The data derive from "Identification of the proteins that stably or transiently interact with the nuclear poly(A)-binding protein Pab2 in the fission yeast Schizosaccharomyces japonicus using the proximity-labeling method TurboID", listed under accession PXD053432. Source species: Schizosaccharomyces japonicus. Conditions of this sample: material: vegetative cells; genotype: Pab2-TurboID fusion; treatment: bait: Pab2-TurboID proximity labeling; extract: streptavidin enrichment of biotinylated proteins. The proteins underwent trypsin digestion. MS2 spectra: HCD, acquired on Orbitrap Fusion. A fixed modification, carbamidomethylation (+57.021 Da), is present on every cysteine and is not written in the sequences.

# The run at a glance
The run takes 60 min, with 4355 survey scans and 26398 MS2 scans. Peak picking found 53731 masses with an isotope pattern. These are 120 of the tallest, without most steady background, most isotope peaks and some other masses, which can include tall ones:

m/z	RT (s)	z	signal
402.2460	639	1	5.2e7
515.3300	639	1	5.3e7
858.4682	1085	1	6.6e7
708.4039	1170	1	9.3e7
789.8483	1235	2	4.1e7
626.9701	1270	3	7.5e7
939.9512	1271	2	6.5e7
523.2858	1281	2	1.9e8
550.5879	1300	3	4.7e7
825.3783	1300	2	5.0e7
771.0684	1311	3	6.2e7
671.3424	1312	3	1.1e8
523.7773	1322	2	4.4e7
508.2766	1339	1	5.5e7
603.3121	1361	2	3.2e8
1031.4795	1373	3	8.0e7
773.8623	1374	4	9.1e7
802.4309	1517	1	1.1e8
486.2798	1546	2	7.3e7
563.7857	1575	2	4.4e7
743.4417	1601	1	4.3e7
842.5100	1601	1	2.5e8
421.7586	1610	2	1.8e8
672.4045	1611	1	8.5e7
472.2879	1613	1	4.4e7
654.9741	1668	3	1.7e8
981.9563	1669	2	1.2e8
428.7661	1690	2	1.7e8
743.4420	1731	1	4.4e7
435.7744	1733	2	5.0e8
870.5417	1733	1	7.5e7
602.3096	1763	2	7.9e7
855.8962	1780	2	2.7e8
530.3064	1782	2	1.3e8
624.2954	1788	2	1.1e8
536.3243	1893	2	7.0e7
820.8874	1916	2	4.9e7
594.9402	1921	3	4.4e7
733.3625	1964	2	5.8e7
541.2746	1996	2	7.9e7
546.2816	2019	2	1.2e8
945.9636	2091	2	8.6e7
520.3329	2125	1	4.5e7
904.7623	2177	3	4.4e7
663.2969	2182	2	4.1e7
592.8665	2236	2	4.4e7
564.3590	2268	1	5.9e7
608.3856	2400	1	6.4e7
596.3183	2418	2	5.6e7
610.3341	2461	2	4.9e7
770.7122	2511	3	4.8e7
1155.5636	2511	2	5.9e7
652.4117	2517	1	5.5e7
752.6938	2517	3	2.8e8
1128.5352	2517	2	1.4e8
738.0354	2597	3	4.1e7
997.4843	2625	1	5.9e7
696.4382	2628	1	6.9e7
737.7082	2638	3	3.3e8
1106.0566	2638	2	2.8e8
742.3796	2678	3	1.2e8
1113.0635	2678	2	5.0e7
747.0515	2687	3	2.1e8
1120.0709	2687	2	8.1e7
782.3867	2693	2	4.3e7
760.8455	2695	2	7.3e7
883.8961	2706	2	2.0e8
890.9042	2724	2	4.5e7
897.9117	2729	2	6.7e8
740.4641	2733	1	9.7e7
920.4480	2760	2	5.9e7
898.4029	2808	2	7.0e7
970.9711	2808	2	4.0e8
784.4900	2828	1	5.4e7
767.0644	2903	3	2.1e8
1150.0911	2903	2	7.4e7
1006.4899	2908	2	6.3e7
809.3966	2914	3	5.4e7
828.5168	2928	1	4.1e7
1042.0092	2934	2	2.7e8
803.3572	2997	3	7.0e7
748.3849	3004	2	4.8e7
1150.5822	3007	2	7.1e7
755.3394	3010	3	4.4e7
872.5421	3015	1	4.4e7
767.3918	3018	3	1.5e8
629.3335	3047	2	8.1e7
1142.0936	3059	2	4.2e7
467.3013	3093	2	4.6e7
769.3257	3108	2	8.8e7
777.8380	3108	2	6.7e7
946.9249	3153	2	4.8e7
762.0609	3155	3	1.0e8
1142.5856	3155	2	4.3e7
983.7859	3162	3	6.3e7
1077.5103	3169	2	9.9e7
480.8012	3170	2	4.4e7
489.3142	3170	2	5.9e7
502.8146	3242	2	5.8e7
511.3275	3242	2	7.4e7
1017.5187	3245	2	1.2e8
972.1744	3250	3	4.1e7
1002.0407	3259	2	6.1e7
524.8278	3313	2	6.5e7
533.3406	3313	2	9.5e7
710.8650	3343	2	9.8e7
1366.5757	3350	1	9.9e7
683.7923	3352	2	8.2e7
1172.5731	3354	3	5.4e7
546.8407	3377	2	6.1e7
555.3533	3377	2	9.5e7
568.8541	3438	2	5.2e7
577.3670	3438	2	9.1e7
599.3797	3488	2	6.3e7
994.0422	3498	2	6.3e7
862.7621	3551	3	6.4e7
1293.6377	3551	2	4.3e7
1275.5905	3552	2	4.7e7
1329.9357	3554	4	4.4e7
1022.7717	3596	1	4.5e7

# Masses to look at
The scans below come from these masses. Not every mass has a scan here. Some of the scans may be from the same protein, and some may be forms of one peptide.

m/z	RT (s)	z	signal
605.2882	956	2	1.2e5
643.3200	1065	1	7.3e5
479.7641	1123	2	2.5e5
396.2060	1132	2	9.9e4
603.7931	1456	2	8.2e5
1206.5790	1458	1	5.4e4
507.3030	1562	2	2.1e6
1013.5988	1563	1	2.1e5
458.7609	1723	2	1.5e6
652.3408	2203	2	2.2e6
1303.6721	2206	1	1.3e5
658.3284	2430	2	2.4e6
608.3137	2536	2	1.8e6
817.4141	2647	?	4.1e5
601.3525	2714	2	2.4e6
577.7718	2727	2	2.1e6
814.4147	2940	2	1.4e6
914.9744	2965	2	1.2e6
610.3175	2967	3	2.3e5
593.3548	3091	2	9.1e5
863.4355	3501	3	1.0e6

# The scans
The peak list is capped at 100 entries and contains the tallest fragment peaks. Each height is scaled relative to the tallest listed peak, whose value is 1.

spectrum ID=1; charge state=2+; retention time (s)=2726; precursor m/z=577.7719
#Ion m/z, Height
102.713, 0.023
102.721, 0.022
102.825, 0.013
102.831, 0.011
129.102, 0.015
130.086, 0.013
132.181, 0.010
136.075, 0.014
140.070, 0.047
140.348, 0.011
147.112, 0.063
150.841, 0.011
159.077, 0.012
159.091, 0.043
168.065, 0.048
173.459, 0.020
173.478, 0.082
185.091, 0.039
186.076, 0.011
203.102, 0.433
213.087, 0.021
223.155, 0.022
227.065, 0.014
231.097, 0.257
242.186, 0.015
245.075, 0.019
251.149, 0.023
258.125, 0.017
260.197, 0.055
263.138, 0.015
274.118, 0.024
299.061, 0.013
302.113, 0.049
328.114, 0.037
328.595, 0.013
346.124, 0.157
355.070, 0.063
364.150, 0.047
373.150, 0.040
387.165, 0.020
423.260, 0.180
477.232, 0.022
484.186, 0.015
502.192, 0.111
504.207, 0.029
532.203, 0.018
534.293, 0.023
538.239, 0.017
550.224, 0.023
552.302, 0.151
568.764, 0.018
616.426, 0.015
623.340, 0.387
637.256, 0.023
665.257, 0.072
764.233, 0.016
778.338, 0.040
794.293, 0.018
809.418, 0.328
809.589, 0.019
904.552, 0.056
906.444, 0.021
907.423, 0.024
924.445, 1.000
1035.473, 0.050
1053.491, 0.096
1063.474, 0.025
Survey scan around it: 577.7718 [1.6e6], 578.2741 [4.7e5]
Fragment assignments: 147.11 [y1 +K], 260.20 [y2 +L], 423.26 [y3 +Y], 552.30 [y4 +E], 623.34 [y5 +A], 809.42 [y6 +W], 924.45 [y7 +D], 1053.49 [y8 +E], 231.10 [b2 +TE], 346.12 [b3 +D], 532.20 [b4 +W], 129.10 [y1-H2O], 130.09 [y1-NH3], 242.19 [y2-H2O], 534.29 [y4-H2O], 907.42 [y7-NH3], 1035.47 [y8-H2O], 213.09 [b2-H2O], 328.11 [b3-H2O], 203.10 [a2], 504.21 [a4], 568.76 [precursor-H2O++], 227.07 [ED-H2O internal], 245.08 [ED internal], 258.13 [WA internal], 274.12 [DW-CO internal], 302.11 [DW internal], 364.15 [AEY internal], 373.15 [DWA internal], 387.17 [WAE internal], 477.23 [AEYL internal], 502.19 [EDWA internal], 136.08 [Imm-Y], 159.09 [Imm-W]
Match: TEDWAEYLK
P(correct): 99%

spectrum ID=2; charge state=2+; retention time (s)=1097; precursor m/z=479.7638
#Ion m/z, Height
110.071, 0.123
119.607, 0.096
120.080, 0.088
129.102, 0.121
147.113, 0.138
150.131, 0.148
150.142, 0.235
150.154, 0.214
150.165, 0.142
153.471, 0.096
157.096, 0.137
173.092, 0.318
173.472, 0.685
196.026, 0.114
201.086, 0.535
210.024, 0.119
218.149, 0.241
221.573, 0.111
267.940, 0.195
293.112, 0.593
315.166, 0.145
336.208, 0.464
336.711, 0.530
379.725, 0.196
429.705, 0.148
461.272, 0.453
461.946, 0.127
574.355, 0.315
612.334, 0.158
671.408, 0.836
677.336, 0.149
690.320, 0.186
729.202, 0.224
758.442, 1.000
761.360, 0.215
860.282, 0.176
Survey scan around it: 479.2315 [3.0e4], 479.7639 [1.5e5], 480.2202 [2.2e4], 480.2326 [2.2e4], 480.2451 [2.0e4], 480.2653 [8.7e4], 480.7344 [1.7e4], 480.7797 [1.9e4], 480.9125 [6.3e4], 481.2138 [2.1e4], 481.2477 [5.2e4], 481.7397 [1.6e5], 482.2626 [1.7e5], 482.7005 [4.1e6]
Fragment assignments: 147.11 [y1 +K], 461.27 [y4 +TNV], 574.36 [y5 +I], 671.41 [y6 +P], 336.21 [y6++], 758.44 [y7 +S], 379.73 [y7++], 201.09 [b2 +AE], 129.10 [y1-H2O], 173.09 [a2], 315.17 [TNV internal]
Match: AESPITNVK
P(correct): 99%

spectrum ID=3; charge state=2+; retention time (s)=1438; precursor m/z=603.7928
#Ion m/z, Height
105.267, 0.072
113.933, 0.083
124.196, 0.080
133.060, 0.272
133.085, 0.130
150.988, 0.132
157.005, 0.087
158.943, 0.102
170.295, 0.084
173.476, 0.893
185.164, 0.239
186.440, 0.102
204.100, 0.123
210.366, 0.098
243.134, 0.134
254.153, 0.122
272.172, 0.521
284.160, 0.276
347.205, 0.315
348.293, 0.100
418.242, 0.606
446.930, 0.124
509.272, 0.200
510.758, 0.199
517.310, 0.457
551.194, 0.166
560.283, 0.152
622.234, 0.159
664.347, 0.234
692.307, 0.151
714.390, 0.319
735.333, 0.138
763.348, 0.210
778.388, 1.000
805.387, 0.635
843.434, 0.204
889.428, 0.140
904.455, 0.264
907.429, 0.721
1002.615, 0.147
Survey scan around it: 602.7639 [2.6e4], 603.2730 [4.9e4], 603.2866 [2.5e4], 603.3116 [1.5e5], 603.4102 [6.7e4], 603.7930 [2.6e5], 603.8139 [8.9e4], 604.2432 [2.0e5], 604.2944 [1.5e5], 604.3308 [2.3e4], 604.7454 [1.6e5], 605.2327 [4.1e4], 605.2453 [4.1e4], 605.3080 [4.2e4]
Fragment assignments: 347.21 [y3 +ATR], 418.24 [y4 +A], 517.31 [y5 +V], 664.35 [y6 +M[+15.9949]], 778.39 [y7 +N], 907.43 [y8 +E], 510.76 [y9++ +L], 714.39 [y7-CH4SO], 843.43 [y8-CH4SO], 889.43 [y8-H2O]
Match: ADLENM[+15.9949]VAATR
P(correct): 99%

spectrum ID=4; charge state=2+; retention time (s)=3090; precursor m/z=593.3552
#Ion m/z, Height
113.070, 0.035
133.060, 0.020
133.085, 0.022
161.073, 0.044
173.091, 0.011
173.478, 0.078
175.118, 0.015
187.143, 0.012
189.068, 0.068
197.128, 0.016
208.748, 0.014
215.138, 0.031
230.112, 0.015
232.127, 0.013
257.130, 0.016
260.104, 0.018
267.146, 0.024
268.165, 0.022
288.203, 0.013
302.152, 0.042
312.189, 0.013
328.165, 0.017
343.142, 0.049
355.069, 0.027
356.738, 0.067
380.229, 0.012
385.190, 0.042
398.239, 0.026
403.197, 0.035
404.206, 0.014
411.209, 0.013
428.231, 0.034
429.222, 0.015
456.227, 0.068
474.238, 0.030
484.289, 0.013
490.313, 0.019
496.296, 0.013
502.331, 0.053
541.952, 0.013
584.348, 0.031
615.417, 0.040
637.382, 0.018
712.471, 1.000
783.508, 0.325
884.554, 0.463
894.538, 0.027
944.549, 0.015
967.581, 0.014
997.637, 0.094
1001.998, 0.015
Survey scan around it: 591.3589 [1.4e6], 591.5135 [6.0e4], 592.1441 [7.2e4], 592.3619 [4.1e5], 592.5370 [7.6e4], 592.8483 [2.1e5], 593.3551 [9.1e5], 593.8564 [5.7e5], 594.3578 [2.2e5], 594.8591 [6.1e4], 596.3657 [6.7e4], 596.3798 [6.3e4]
Fragment assignments: 175.12 [y1 +R], 288.20 [y2 +L], 502.33 [y4 +TI], 615.42 [y5 +I], 712.47 [y6 +P], 356.74 [y6++], 783.51 [y7 +A], 884.55 [y8 +T], 997.64 [y9 +L], 189.07 [b2 +GM], 302.15 [b3 +L], 403.20 [b4 +T], 474.24 [b5 +A], 490.31 [y9-H2O++], 385.19 [b4-H2O], 456.23 [b5-H2O], 161.07 [a2], 584.35 [precursor-H2O++], 173.09 [TA internal], 187.14 [LT-CO internal], 197.13 [LT-H2O internal], 215.14 [LT internal], 312.19 [PIT internal]
Match: GMLTAPITILR
P(correct): 99%

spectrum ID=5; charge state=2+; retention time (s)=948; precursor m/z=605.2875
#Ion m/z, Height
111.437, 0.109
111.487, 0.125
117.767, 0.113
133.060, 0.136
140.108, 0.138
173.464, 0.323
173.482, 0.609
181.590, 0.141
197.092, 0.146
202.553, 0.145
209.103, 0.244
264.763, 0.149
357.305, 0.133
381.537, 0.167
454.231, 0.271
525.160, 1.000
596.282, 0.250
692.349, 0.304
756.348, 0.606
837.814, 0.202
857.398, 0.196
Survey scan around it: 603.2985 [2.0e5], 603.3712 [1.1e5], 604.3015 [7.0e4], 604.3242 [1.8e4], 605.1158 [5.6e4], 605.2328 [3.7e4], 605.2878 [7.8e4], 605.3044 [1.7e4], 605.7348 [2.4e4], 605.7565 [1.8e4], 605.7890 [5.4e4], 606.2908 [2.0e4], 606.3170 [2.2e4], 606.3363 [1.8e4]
Fragment assignments: 756.35 [y6], 857.40 [y7 +T], 454.23 [b5], 692.35 [y6-CH4SO], 596.28 [precursor-H2O++]
Match: [-17.0265]-QAAVTPAM[+15.9949]HER
P(correct): 35%
Other possibilities: none of these, 65%

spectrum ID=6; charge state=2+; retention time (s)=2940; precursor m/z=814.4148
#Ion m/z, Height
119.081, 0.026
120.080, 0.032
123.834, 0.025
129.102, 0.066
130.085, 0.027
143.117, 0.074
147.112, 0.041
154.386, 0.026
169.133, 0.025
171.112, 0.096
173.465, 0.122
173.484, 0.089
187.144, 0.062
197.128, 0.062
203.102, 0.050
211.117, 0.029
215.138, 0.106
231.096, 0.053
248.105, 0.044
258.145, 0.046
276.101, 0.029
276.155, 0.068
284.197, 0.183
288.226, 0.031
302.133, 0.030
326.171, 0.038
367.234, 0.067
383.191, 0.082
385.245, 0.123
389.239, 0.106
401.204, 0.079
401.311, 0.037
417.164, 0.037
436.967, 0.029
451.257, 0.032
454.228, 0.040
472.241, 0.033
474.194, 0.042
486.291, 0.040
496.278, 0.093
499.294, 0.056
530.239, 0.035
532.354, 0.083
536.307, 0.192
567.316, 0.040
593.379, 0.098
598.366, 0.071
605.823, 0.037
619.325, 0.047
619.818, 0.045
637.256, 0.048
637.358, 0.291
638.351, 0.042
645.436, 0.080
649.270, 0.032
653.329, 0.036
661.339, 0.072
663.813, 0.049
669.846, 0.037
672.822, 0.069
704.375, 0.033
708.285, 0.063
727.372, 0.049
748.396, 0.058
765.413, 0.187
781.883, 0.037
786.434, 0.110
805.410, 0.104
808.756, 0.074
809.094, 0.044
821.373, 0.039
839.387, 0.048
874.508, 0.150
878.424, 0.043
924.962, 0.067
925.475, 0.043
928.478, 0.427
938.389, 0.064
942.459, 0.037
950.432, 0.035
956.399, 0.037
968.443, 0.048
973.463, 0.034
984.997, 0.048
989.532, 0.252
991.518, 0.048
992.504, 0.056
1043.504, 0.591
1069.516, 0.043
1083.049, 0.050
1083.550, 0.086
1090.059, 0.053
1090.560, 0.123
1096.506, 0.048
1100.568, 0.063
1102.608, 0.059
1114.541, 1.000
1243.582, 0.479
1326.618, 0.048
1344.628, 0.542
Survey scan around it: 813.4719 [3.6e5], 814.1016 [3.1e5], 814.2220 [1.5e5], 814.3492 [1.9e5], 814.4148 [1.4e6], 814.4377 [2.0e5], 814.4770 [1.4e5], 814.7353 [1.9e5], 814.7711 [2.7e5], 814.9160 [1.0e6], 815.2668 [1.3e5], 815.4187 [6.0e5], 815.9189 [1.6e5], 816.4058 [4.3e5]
Fragment assignments: 147.11 [y1 +K], 276.16 [y2 +E], 389.24 [y3 +I], 536.31 [y4 +F], 637.36 [y5 +T], 765.41 [y6 +Q], 928.48 [y7 +Y], 1043.50 [y8 +D], 1114.54 [y9 +A], 1243.58 [y10 +E], 1344.63 [y11 +T], 672.82 [y11++], 171.11 [b2 +GL], 284.20 [b3 +I], 385.25 [b4 +T], 129.10 [y1-H2O], 130.09 [y1-NH3], 258.15 [y2-H2O], 1326.62 [y11-H2O], 663.81 [y11-H2O++], 367.23 [b4-H2O], 496.28 [b5-H2O], 567.32 [b6-H2O], 973.46 [b9-H2O], 143.12 [a2], 805.41 [precursor-H2O++], 187.14 [IT-CO internal], 197.13 [IT-H2O internal], 203.10 [TE-CO internal], 215.14 [IT internal], 231.10 [TE internal], 302.13 [TEA internal], 417.16 [TEAD internal], 120.08 [Imm-F]
Match: GLITEADYQTFIEK
P(correct): 99%

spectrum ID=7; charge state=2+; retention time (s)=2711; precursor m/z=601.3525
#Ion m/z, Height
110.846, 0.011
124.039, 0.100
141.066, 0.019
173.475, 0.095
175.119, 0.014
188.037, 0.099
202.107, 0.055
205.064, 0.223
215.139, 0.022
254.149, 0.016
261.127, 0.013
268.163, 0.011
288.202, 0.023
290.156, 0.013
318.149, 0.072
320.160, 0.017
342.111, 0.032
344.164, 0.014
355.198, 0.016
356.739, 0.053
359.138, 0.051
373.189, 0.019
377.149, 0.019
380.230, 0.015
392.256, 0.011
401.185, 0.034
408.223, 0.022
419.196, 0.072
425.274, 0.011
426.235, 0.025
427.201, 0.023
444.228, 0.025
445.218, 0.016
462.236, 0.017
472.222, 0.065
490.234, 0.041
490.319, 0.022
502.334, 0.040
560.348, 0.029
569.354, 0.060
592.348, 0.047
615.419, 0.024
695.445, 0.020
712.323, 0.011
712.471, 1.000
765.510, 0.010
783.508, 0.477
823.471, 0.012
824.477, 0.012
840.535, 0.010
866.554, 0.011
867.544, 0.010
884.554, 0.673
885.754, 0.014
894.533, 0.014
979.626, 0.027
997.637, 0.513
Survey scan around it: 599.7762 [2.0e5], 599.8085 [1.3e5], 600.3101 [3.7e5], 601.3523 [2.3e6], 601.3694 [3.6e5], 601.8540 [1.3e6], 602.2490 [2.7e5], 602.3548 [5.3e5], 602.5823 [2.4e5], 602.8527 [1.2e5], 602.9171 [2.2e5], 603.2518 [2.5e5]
Relative to scan 4, this peptide measures about 15.99 Da heavier. Shared peaks include scan 4's y2, y4, y5, y6, y6++, y7, y8 and y9. Moved by the same mass: scan 4's b2 to 205.06, b3 to 318.15, b4 to 419.20, b5 to 490.23.
Fragment assignments: 175.12 [y1 +R], 288.20 [y2 +L], 502.33 [y4 +TI], 615.42 [y5 +I], 712.47 [y6 +P], 356.74 [y6++], 783.51 [y7 +A], 392.26 [y7++], 884.55 [y8 +T], 997.64 [y9 +L], 205.06 [b2 +GM[+15.9949]], 318.15 [b3 +L], 419.20 [b4 +T], 490.23 [b5 +A], 695.45 [y6-NH3], 979.63 [y9-H2O], 490.32 [y9-H2O++], 141.07 [b2-CH4SO], 254.15 [b3-CH4SO], 355.20 [b4-CH4SO], 401.19 [b4-H2O], 426.24 [b5-CH4SO], 472.22 [b5-H2O], 290.16 [a3], 462.24 [a5], 569.35 [precursor-CH4SO++], 592.35 [precursor-H2O++], 215.14 [LT internal], 261.13 [M[+15.9949]L internal], 425.27 [PITI internal]
Match: GM[+15.9949]LTAPITILR
P(correct): 99%

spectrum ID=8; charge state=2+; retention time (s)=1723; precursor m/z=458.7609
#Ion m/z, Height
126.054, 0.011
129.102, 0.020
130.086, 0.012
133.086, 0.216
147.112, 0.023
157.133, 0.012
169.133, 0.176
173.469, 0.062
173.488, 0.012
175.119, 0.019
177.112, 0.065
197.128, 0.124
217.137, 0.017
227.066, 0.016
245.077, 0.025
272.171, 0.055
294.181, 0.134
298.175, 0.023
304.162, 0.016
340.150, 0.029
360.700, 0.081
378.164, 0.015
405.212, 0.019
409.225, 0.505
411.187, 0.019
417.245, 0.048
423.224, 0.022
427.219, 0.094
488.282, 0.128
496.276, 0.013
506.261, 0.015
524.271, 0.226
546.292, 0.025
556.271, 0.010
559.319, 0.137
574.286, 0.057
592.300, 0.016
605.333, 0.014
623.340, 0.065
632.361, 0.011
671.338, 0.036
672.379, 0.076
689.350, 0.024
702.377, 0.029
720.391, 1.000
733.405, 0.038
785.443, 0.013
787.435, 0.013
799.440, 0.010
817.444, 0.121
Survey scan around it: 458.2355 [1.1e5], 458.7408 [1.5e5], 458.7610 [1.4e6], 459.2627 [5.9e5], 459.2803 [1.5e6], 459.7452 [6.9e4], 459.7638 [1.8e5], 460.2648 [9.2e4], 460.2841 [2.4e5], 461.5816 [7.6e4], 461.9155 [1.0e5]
Fragment assignments: 147.11 [y1 +K], 423.22 [y3 +EF], 524.27 [y4 +T], 720.39 [y6 +PV], 360.70 [y6++], 817.44 [y7 +P], 409.23 [y7++], 197.13 [b2 +VP], 294.18 [b3 +P], 623.34 [b6 +VTE], 129.10 [y1-H2O], 130.09 [y1-NH3], 405.21 [y3-H2O], 506.26 [y4-H2O], 702.38 [y6-H2O], 799.44 [y7-H2O], 605.33 [b6-H2O], 169.13 [a2], 298.18 [PVT internal], 378.16 [TEF internal], 427.22 [PVTE internal], 574.29 [PVTEF internal], 671.34 [PPVTEF internal]
Match: VPPVTEFK
P(correct): 99%

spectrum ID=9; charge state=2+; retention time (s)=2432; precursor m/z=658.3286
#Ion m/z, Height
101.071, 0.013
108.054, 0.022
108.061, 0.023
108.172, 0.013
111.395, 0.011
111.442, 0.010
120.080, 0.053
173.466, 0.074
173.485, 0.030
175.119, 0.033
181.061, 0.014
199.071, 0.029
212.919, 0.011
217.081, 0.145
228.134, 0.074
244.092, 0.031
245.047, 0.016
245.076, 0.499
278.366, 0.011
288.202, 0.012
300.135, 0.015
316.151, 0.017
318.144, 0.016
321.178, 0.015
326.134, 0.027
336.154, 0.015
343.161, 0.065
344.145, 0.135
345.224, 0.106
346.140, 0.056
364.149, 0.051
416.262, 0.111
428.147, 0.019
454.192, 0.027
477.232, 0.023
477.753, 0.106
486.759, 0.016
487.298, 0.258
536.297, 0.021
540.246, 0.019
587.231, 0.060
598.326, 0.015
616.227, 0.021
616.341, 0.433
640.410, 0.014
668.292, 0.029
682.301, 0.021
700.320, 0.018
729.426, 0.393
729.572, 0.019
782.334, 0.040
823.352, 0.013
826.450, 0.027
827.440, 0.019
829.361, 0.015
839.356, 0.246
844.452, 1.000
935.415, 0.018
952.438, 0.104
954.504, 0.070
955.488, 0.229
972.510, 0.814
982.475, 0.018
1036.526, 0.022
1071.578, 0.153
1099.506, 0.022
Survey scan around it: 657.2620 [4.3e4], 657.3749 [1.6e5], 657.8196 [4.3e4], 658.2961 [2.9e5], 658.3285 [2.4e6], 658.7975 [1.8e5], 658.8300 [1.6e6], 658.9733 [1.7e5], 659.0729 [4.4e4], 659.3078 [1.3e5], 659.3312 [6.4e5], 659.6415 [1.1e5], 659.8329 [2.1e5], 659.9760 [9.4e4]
Fragment assignments: 175.12 [y1 +R], 288.20 [y2 +I], 345.22 [y3 +G], 416.26 [y4 +A], 487.30 [y5 +A], 616.34 [y6 +E], 729.43 [y7 +L], 844.45 [y8 +D], 972.51 [y9 +Q], 486.76 [y9++], 1071.58 [y10 +V], 536.30 [y10++], 245.08 [b2 +DE], 344.15 [b3 +V], 587.23 [b5 +QD], 700.32 [b6 +L], 829.36 [b7 +E], 598.33 [y6-H2O], 826.45 [y8-H2O], 954.50 [y9-H2O], 955.49 [y9-NH3], 477.75 [y9-H2O++], 326.13 [b3-H2O], 454.19 [b4-H2O], 682.30 [b6-H2O], 217.08 [a2], 316.15 [a3], 228.13 [VQ internal], 244.09 [QD internal], 343.16 [VQD internal], 101.07 [Imm-Q]
Match: DEVQDLEAAGIR
P(correct): 99%

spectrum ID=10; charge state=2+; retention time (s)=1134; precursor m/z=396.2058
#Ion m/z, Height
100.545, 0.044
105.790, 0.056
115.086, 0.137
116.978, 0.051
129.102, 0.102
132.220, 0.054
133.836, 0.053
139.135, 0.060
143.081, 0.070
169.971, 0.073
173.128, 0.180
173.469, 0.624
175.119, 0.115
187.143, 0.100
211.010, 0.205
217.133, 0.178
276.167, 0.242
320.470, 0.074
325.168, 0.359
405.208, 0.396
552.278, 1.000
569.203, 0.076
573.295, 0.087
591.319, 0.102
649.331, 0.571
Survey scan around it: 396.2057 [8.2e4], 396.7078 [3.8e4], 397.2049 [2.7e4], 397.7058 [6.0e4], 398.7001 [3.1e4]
Fragment assignments: 175.12 [y1 +R], 276.17 [y2 +T], 405.21 [y3 +E], 552.28 [y4 +F], 649.33 [y5 +P], 325.17 [y5++], 143.08 [b2 +AA], 115.09 [a2]
Match: AAPFETR
P(correct): 99%

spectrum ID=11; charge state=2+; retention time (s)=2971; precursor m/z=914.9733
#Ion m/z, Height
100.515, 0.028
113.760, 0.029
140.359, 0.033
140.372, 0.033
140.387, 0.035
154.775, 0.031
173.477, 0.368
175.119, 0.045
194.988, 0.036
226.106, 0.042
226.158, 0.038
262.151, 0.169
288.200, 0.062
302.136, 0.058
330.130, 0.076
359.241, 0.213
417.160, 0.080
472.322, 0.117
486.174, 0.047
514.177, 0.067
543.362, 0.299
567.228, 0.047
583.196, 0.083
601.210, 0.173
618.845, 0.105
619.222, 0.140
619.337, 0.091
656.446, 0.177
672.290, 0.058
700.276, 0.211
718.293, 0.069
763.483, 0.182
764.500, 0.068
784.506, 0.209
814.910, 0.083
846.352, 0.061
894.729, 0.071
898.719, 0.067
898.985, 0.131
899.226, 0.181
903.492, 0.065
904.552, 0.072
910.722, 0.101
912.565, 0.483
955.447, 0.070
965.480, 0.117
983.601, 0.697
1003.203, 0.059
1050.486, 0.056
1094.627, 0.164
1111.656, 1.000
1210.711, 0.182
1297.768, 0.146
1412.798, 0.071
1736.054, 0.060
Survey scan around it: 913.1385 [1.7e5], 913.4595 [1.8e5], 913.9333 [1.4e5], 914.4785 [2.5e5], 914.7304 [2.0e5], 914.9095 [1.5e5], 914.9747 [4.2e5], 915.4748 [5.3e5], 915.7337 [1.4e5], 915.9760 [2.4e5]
Fragment assignments: 175.12 [y1 +R], 288.20 [y2 +L], 359.24 [y3 +A], 472.32 [y4 +L], 543.36 [y5 +A], 656.45 [y6 +I], 784.51 [y7 +Q], 912.57 [y8 +Q], 983.60 [y9 +A], 1111.66 [y10 +Q], 1210.71 [y11 +V], 1297.77 [y12 +S], 1412.80 [y13 +D], 330.13 [b3 +DDV], 417.16 [b4 +S], 619.22 [b6 +DS], 718.29 [b7 +V], 846.35 [b8 +Q], 1094.63 [y10-NH3], 514.18 [b5-H2O], 601.21 [b6-H2O], 700.28 [b7-H2O], 302.14 [a3]
Match: DDVSDSVQAQQIALALR
P(correct): 99%

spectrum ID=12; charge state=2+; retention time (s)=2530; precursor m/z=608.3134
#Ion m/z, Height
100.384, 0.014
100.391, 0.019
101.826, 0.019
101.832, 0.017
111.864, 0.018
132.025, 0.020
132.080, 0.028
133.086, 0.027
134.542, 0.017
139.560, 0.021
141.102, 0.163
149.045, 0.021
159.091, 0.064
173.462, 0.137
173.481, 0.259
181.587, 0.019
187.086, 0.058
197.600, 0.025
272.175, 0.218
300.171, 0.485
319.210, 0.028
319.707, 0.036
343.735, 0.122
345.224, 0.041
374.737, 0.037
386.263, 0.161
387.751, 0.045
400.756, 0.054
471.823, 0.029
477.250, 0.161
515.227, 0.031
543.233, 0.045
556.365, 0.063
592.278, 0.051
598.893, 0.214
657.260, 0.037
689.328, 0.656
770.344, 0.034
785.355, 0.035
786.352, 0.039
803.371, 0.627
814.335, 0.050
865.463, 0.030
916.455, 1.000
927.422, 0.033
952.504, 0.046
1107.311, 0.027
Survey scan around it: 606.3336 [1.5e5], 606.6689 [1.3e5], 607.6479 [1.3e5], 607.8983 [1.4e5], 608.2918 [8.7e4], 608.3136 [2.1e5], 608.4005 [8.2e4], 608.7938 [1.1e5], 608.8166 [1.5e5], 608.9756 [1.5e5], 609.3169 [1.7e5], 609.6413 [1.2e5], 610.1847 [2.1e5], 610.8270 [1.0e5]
Fragment assignments: 477.25 [y4], 592.28 [y5 +D], 689.33 [y6 +P], 803.37 [y7 +N], 916.46 [y8 +I], 300.17 [b2 +LW], 785.36 [y7-H2O], 786.35 [y7-NH3], 272.18 [a2], 159.09 [Imm-W]
Match: LWINPDCGLK
P(correct): 99%

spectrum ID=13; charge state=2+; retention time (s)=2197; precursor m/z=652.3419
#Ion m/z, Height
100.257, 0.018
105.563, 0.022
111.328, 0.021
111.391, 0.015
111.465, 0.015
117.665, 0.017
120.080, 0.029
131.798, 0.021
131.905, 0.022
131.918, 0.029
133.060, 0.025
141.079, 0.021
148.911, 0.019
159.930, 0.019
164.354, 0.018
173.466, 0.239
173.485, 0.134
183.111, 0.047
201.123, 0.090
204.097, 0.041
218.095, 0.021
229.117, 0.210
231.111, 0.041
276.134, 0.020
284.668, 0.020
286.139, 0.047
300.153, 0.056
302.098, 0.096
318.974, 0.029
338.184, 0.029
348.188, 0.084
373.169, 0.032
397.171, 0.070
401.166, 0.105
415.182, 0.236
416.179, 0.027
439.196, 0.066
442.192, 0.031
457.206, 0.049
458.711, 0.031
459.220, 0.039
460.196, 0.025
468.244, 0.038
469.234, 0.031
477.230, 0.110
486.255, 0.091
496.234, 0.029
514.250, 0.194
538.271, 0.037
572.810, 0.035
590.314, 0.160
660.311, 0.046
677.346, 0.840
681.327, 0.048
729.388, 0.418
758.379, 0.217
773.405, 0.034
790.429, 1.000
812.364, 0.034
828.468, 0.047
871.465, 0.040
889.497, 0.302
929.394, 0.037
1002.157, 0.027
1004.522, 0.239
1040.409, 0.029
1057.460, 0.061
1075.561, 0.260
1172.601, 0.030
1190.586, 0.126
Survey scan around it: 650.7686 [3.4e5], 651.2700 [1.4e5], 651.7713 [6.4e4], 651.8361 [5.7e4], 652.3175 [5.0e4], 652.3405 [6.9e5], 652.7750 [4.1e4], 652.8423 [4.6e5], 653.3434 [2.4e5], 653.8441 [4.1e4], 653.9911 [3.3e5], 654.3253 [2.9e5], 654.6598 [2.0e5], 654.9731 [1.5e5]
Fragment assignments: 348.19 [y3 +NSK], 477.23 [y4 +E], 590.31 [y5 +I], 677.35 [y6 +S], 790.43 [y7 +I], 889.50 [y8 +V], 1004.52 [y9 +D], 1075.56 [y10 +A], 1190.59 [y11 +D], 229.12 [b2 +LD], 300.15 [b3 +A], 415.18 [b4 +D], 514.25 [b5 +V], 459.22 [y4-H2O], 773.41 [y7-NH3], 397.17 [b4-H2O], 201.12 [a2], 486.26 [a5], 286.14 [ADV internal], 302.10 [DAD internal], 401.17 [DADV internal]
Match: LDADVISIENSK
P(correct): 99%

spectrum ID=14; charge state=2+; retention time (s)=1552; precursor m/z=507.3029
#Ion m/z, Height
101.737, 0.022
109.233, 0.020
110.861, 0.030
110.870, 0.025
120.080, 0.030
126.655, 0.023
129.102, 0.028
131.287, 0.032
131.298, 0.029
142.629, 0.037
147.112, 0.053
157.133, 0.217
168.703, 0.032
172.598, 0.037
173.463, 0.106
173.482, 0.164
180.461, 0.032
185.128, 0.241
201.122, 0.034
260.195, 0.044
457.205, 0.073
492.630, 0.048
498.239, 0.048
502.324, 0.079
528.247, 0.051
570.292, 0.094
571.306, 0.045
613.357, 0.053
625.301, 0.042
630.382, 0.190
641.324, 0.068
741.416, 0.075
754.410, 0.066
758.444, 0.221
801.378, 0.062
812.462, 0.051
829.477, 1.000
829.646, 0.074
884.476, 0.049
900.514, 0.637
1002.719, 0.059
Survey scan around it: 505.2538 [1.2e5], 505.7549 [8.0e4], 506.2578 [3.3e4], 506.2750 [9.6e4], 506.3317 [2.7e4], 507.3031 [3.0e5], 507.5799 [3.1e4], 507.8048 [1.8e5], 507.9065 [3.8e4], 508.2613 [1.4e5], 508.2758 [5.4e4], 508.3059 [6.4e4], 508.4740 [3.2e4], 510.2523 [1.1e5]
Fragment assignments: 147.11 [y1 +K], 260.20 [y2 +L], 502.32 [y4 +EI], 630.38 [y5 +Q], 758.44 [y6 +Q], 829.48 [y7 +A], 900.51 [y8 +A], 185.13 [b2 +IA], 641.32 [b6], 754.41 [b7 +I], 129.10 [y1-H2O], 613.36 [y5-NH3], 741.42 [y6-NH3], 157.13 [a2], 457.21 [AQQE internal]
Match: IAAQQEILK
P(correct): 99%

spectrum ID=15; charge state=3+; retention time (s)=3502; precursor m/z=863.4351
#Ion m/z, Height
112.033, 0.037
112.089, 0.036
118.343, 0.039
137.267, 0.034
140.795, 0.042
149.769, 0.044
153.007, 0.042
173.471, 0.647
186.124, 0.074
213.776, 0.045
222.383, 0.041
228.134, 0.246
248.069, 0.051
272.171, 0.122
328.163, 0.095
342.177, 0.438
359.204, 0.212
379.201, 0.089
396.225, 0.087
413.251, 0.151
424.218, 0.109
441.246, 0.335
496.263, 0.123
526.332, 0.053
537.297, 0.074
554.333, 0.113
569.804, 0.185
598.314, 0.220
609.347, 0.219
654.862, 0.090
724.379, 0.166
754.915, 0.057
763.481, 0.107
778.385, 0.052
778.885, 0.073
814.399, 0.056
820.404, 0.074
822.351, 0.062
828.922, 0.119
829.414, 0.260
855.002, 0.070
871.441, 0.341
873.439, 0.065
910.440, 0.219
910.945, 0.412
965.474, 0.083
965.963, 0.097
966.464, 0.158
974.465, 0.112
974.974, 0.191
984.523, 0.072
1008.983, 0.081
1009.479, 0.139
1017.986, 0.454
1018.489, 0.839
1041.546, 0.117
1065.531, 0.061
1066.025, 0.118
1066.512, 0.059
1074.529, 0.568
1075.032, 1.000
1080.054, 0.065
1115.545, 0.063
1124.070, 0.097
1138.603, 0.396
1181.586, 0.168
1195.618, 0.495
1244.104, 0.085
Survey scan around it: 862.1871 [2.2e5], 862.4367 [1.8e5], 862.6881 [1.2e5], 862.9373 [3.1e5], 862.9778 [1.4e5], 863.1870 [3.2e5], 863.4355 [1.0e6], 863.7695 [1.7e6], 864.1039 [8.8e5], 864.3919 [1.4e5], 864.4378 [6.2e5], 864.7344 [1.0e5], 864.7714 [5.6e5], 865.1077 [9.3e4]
Fragment assignments: 272.17 [y2 +PR], 359.20 [y3 +S], 496.26 [y4 +H], 609.35 [y5 +I], 724.38 [y6 +D], 871.44 [y7 +F], 984.52 [y8 +L], 1041.55 [y9 +G], 1138.60 [y10 +P], 569.80 [y10++], 1195.62 [y11 +G], 598.31 [y11++], 654.86 [y12++ +I], 778.39 [y14++ +SC], 910.44 [y16++ +YT], 974.47 [y17++ +Q], 1017.99 [y18++ +S], 1074.53 [y19++ +L], 1124.07 [y20++ +V], 228.13 [b2 +LN], 342.18 [b3 +N], 441.25 [b4 +V], 554.33 [b5 +L], 1115.55 [b20++], 820.40 [y15-NH3++], 965.47 [y17-H2O++], 965.96 [y17-NH3++], 1008.98 [y18-H2O++], 1009.48 [y18-NH3++], 1065.53 [y19-H2O++], 1066.03 [y19-NH3++], 424.22 [b4-NH3], 537.30 [b5-NH3], 413.25 [a4], 526.33 [a5], 248.07 [SC internal], 328.16 [NNV internal], 778.89 [y14++ M+1], 910.95 [y16++ M+1], 966.46 [y17-NH3++ M+1], 974.97 [y17++ M+1], 1018.49 [y18++ M+1], 1075.03 [y19++ M+1]
Match: LNNVLSQYTSCIGPGLFDIHSPR
P(correct): 99%

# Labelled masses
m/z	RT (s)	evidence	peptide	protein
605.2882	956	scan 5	[-17.0265]-QAAVTPAM[+15.9949]HER (only a guess)	met26, if the peptide is right
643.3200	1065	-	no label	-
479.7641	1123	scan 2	AESPITNVK	met26
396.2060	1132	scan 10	AAPFETR	met26
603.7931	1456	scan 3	ADLENM[+15.9949]VAATR	met26
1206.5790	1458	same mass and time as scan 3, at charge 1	ADLENM[+15.9949]VAATR	met26
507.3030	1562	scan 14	IAAQQEILK	met26
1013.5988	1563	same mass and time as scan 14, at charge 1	IAAQQEILK	met26
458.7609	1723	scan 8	VPPVTEFK	met26
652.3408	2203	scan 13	LDADVISIENSK	met26
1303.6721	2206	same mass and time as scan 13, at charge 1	LDADVISIENSK	met26
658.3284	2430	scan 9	DEVQDLEAAGIR	met26
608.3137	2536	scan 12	LWINPDCGLK	met26
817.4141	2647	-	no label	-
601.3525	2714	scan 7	GM[+15.9949]LTAPITILR	met26
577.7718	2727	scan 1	TEDWAEYLK	met26
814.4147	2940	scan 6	GLITEADYQTFIEK	met26
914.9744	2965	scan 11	DDVSDSVQAQQIALALR	met26
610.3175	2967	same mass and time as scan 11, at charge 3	DDVSDSVQAQQIALALR	met26
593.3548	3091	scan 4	GMLTAPITILR	met26
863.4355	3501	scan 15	LNNVLSQYTSCIGPGLFDIHSPR	met26

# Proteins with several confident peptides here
- Scans 1, 2, 3, 4, 6, 7, 8, 9, 10, 11, 12, 13, 14 and 15: 13 peptides of 5-methyltetrahydropteroyltriglutamate--homocysteine S-methyltransferase (met26, B6K226). These scans cover residues 439-447, 464-479, 507-520, 607-617, 623-651, 668-676, 714-725, 730-760, 775-784 and 793-803 of its 810 residues. Scan 5 may belong here too.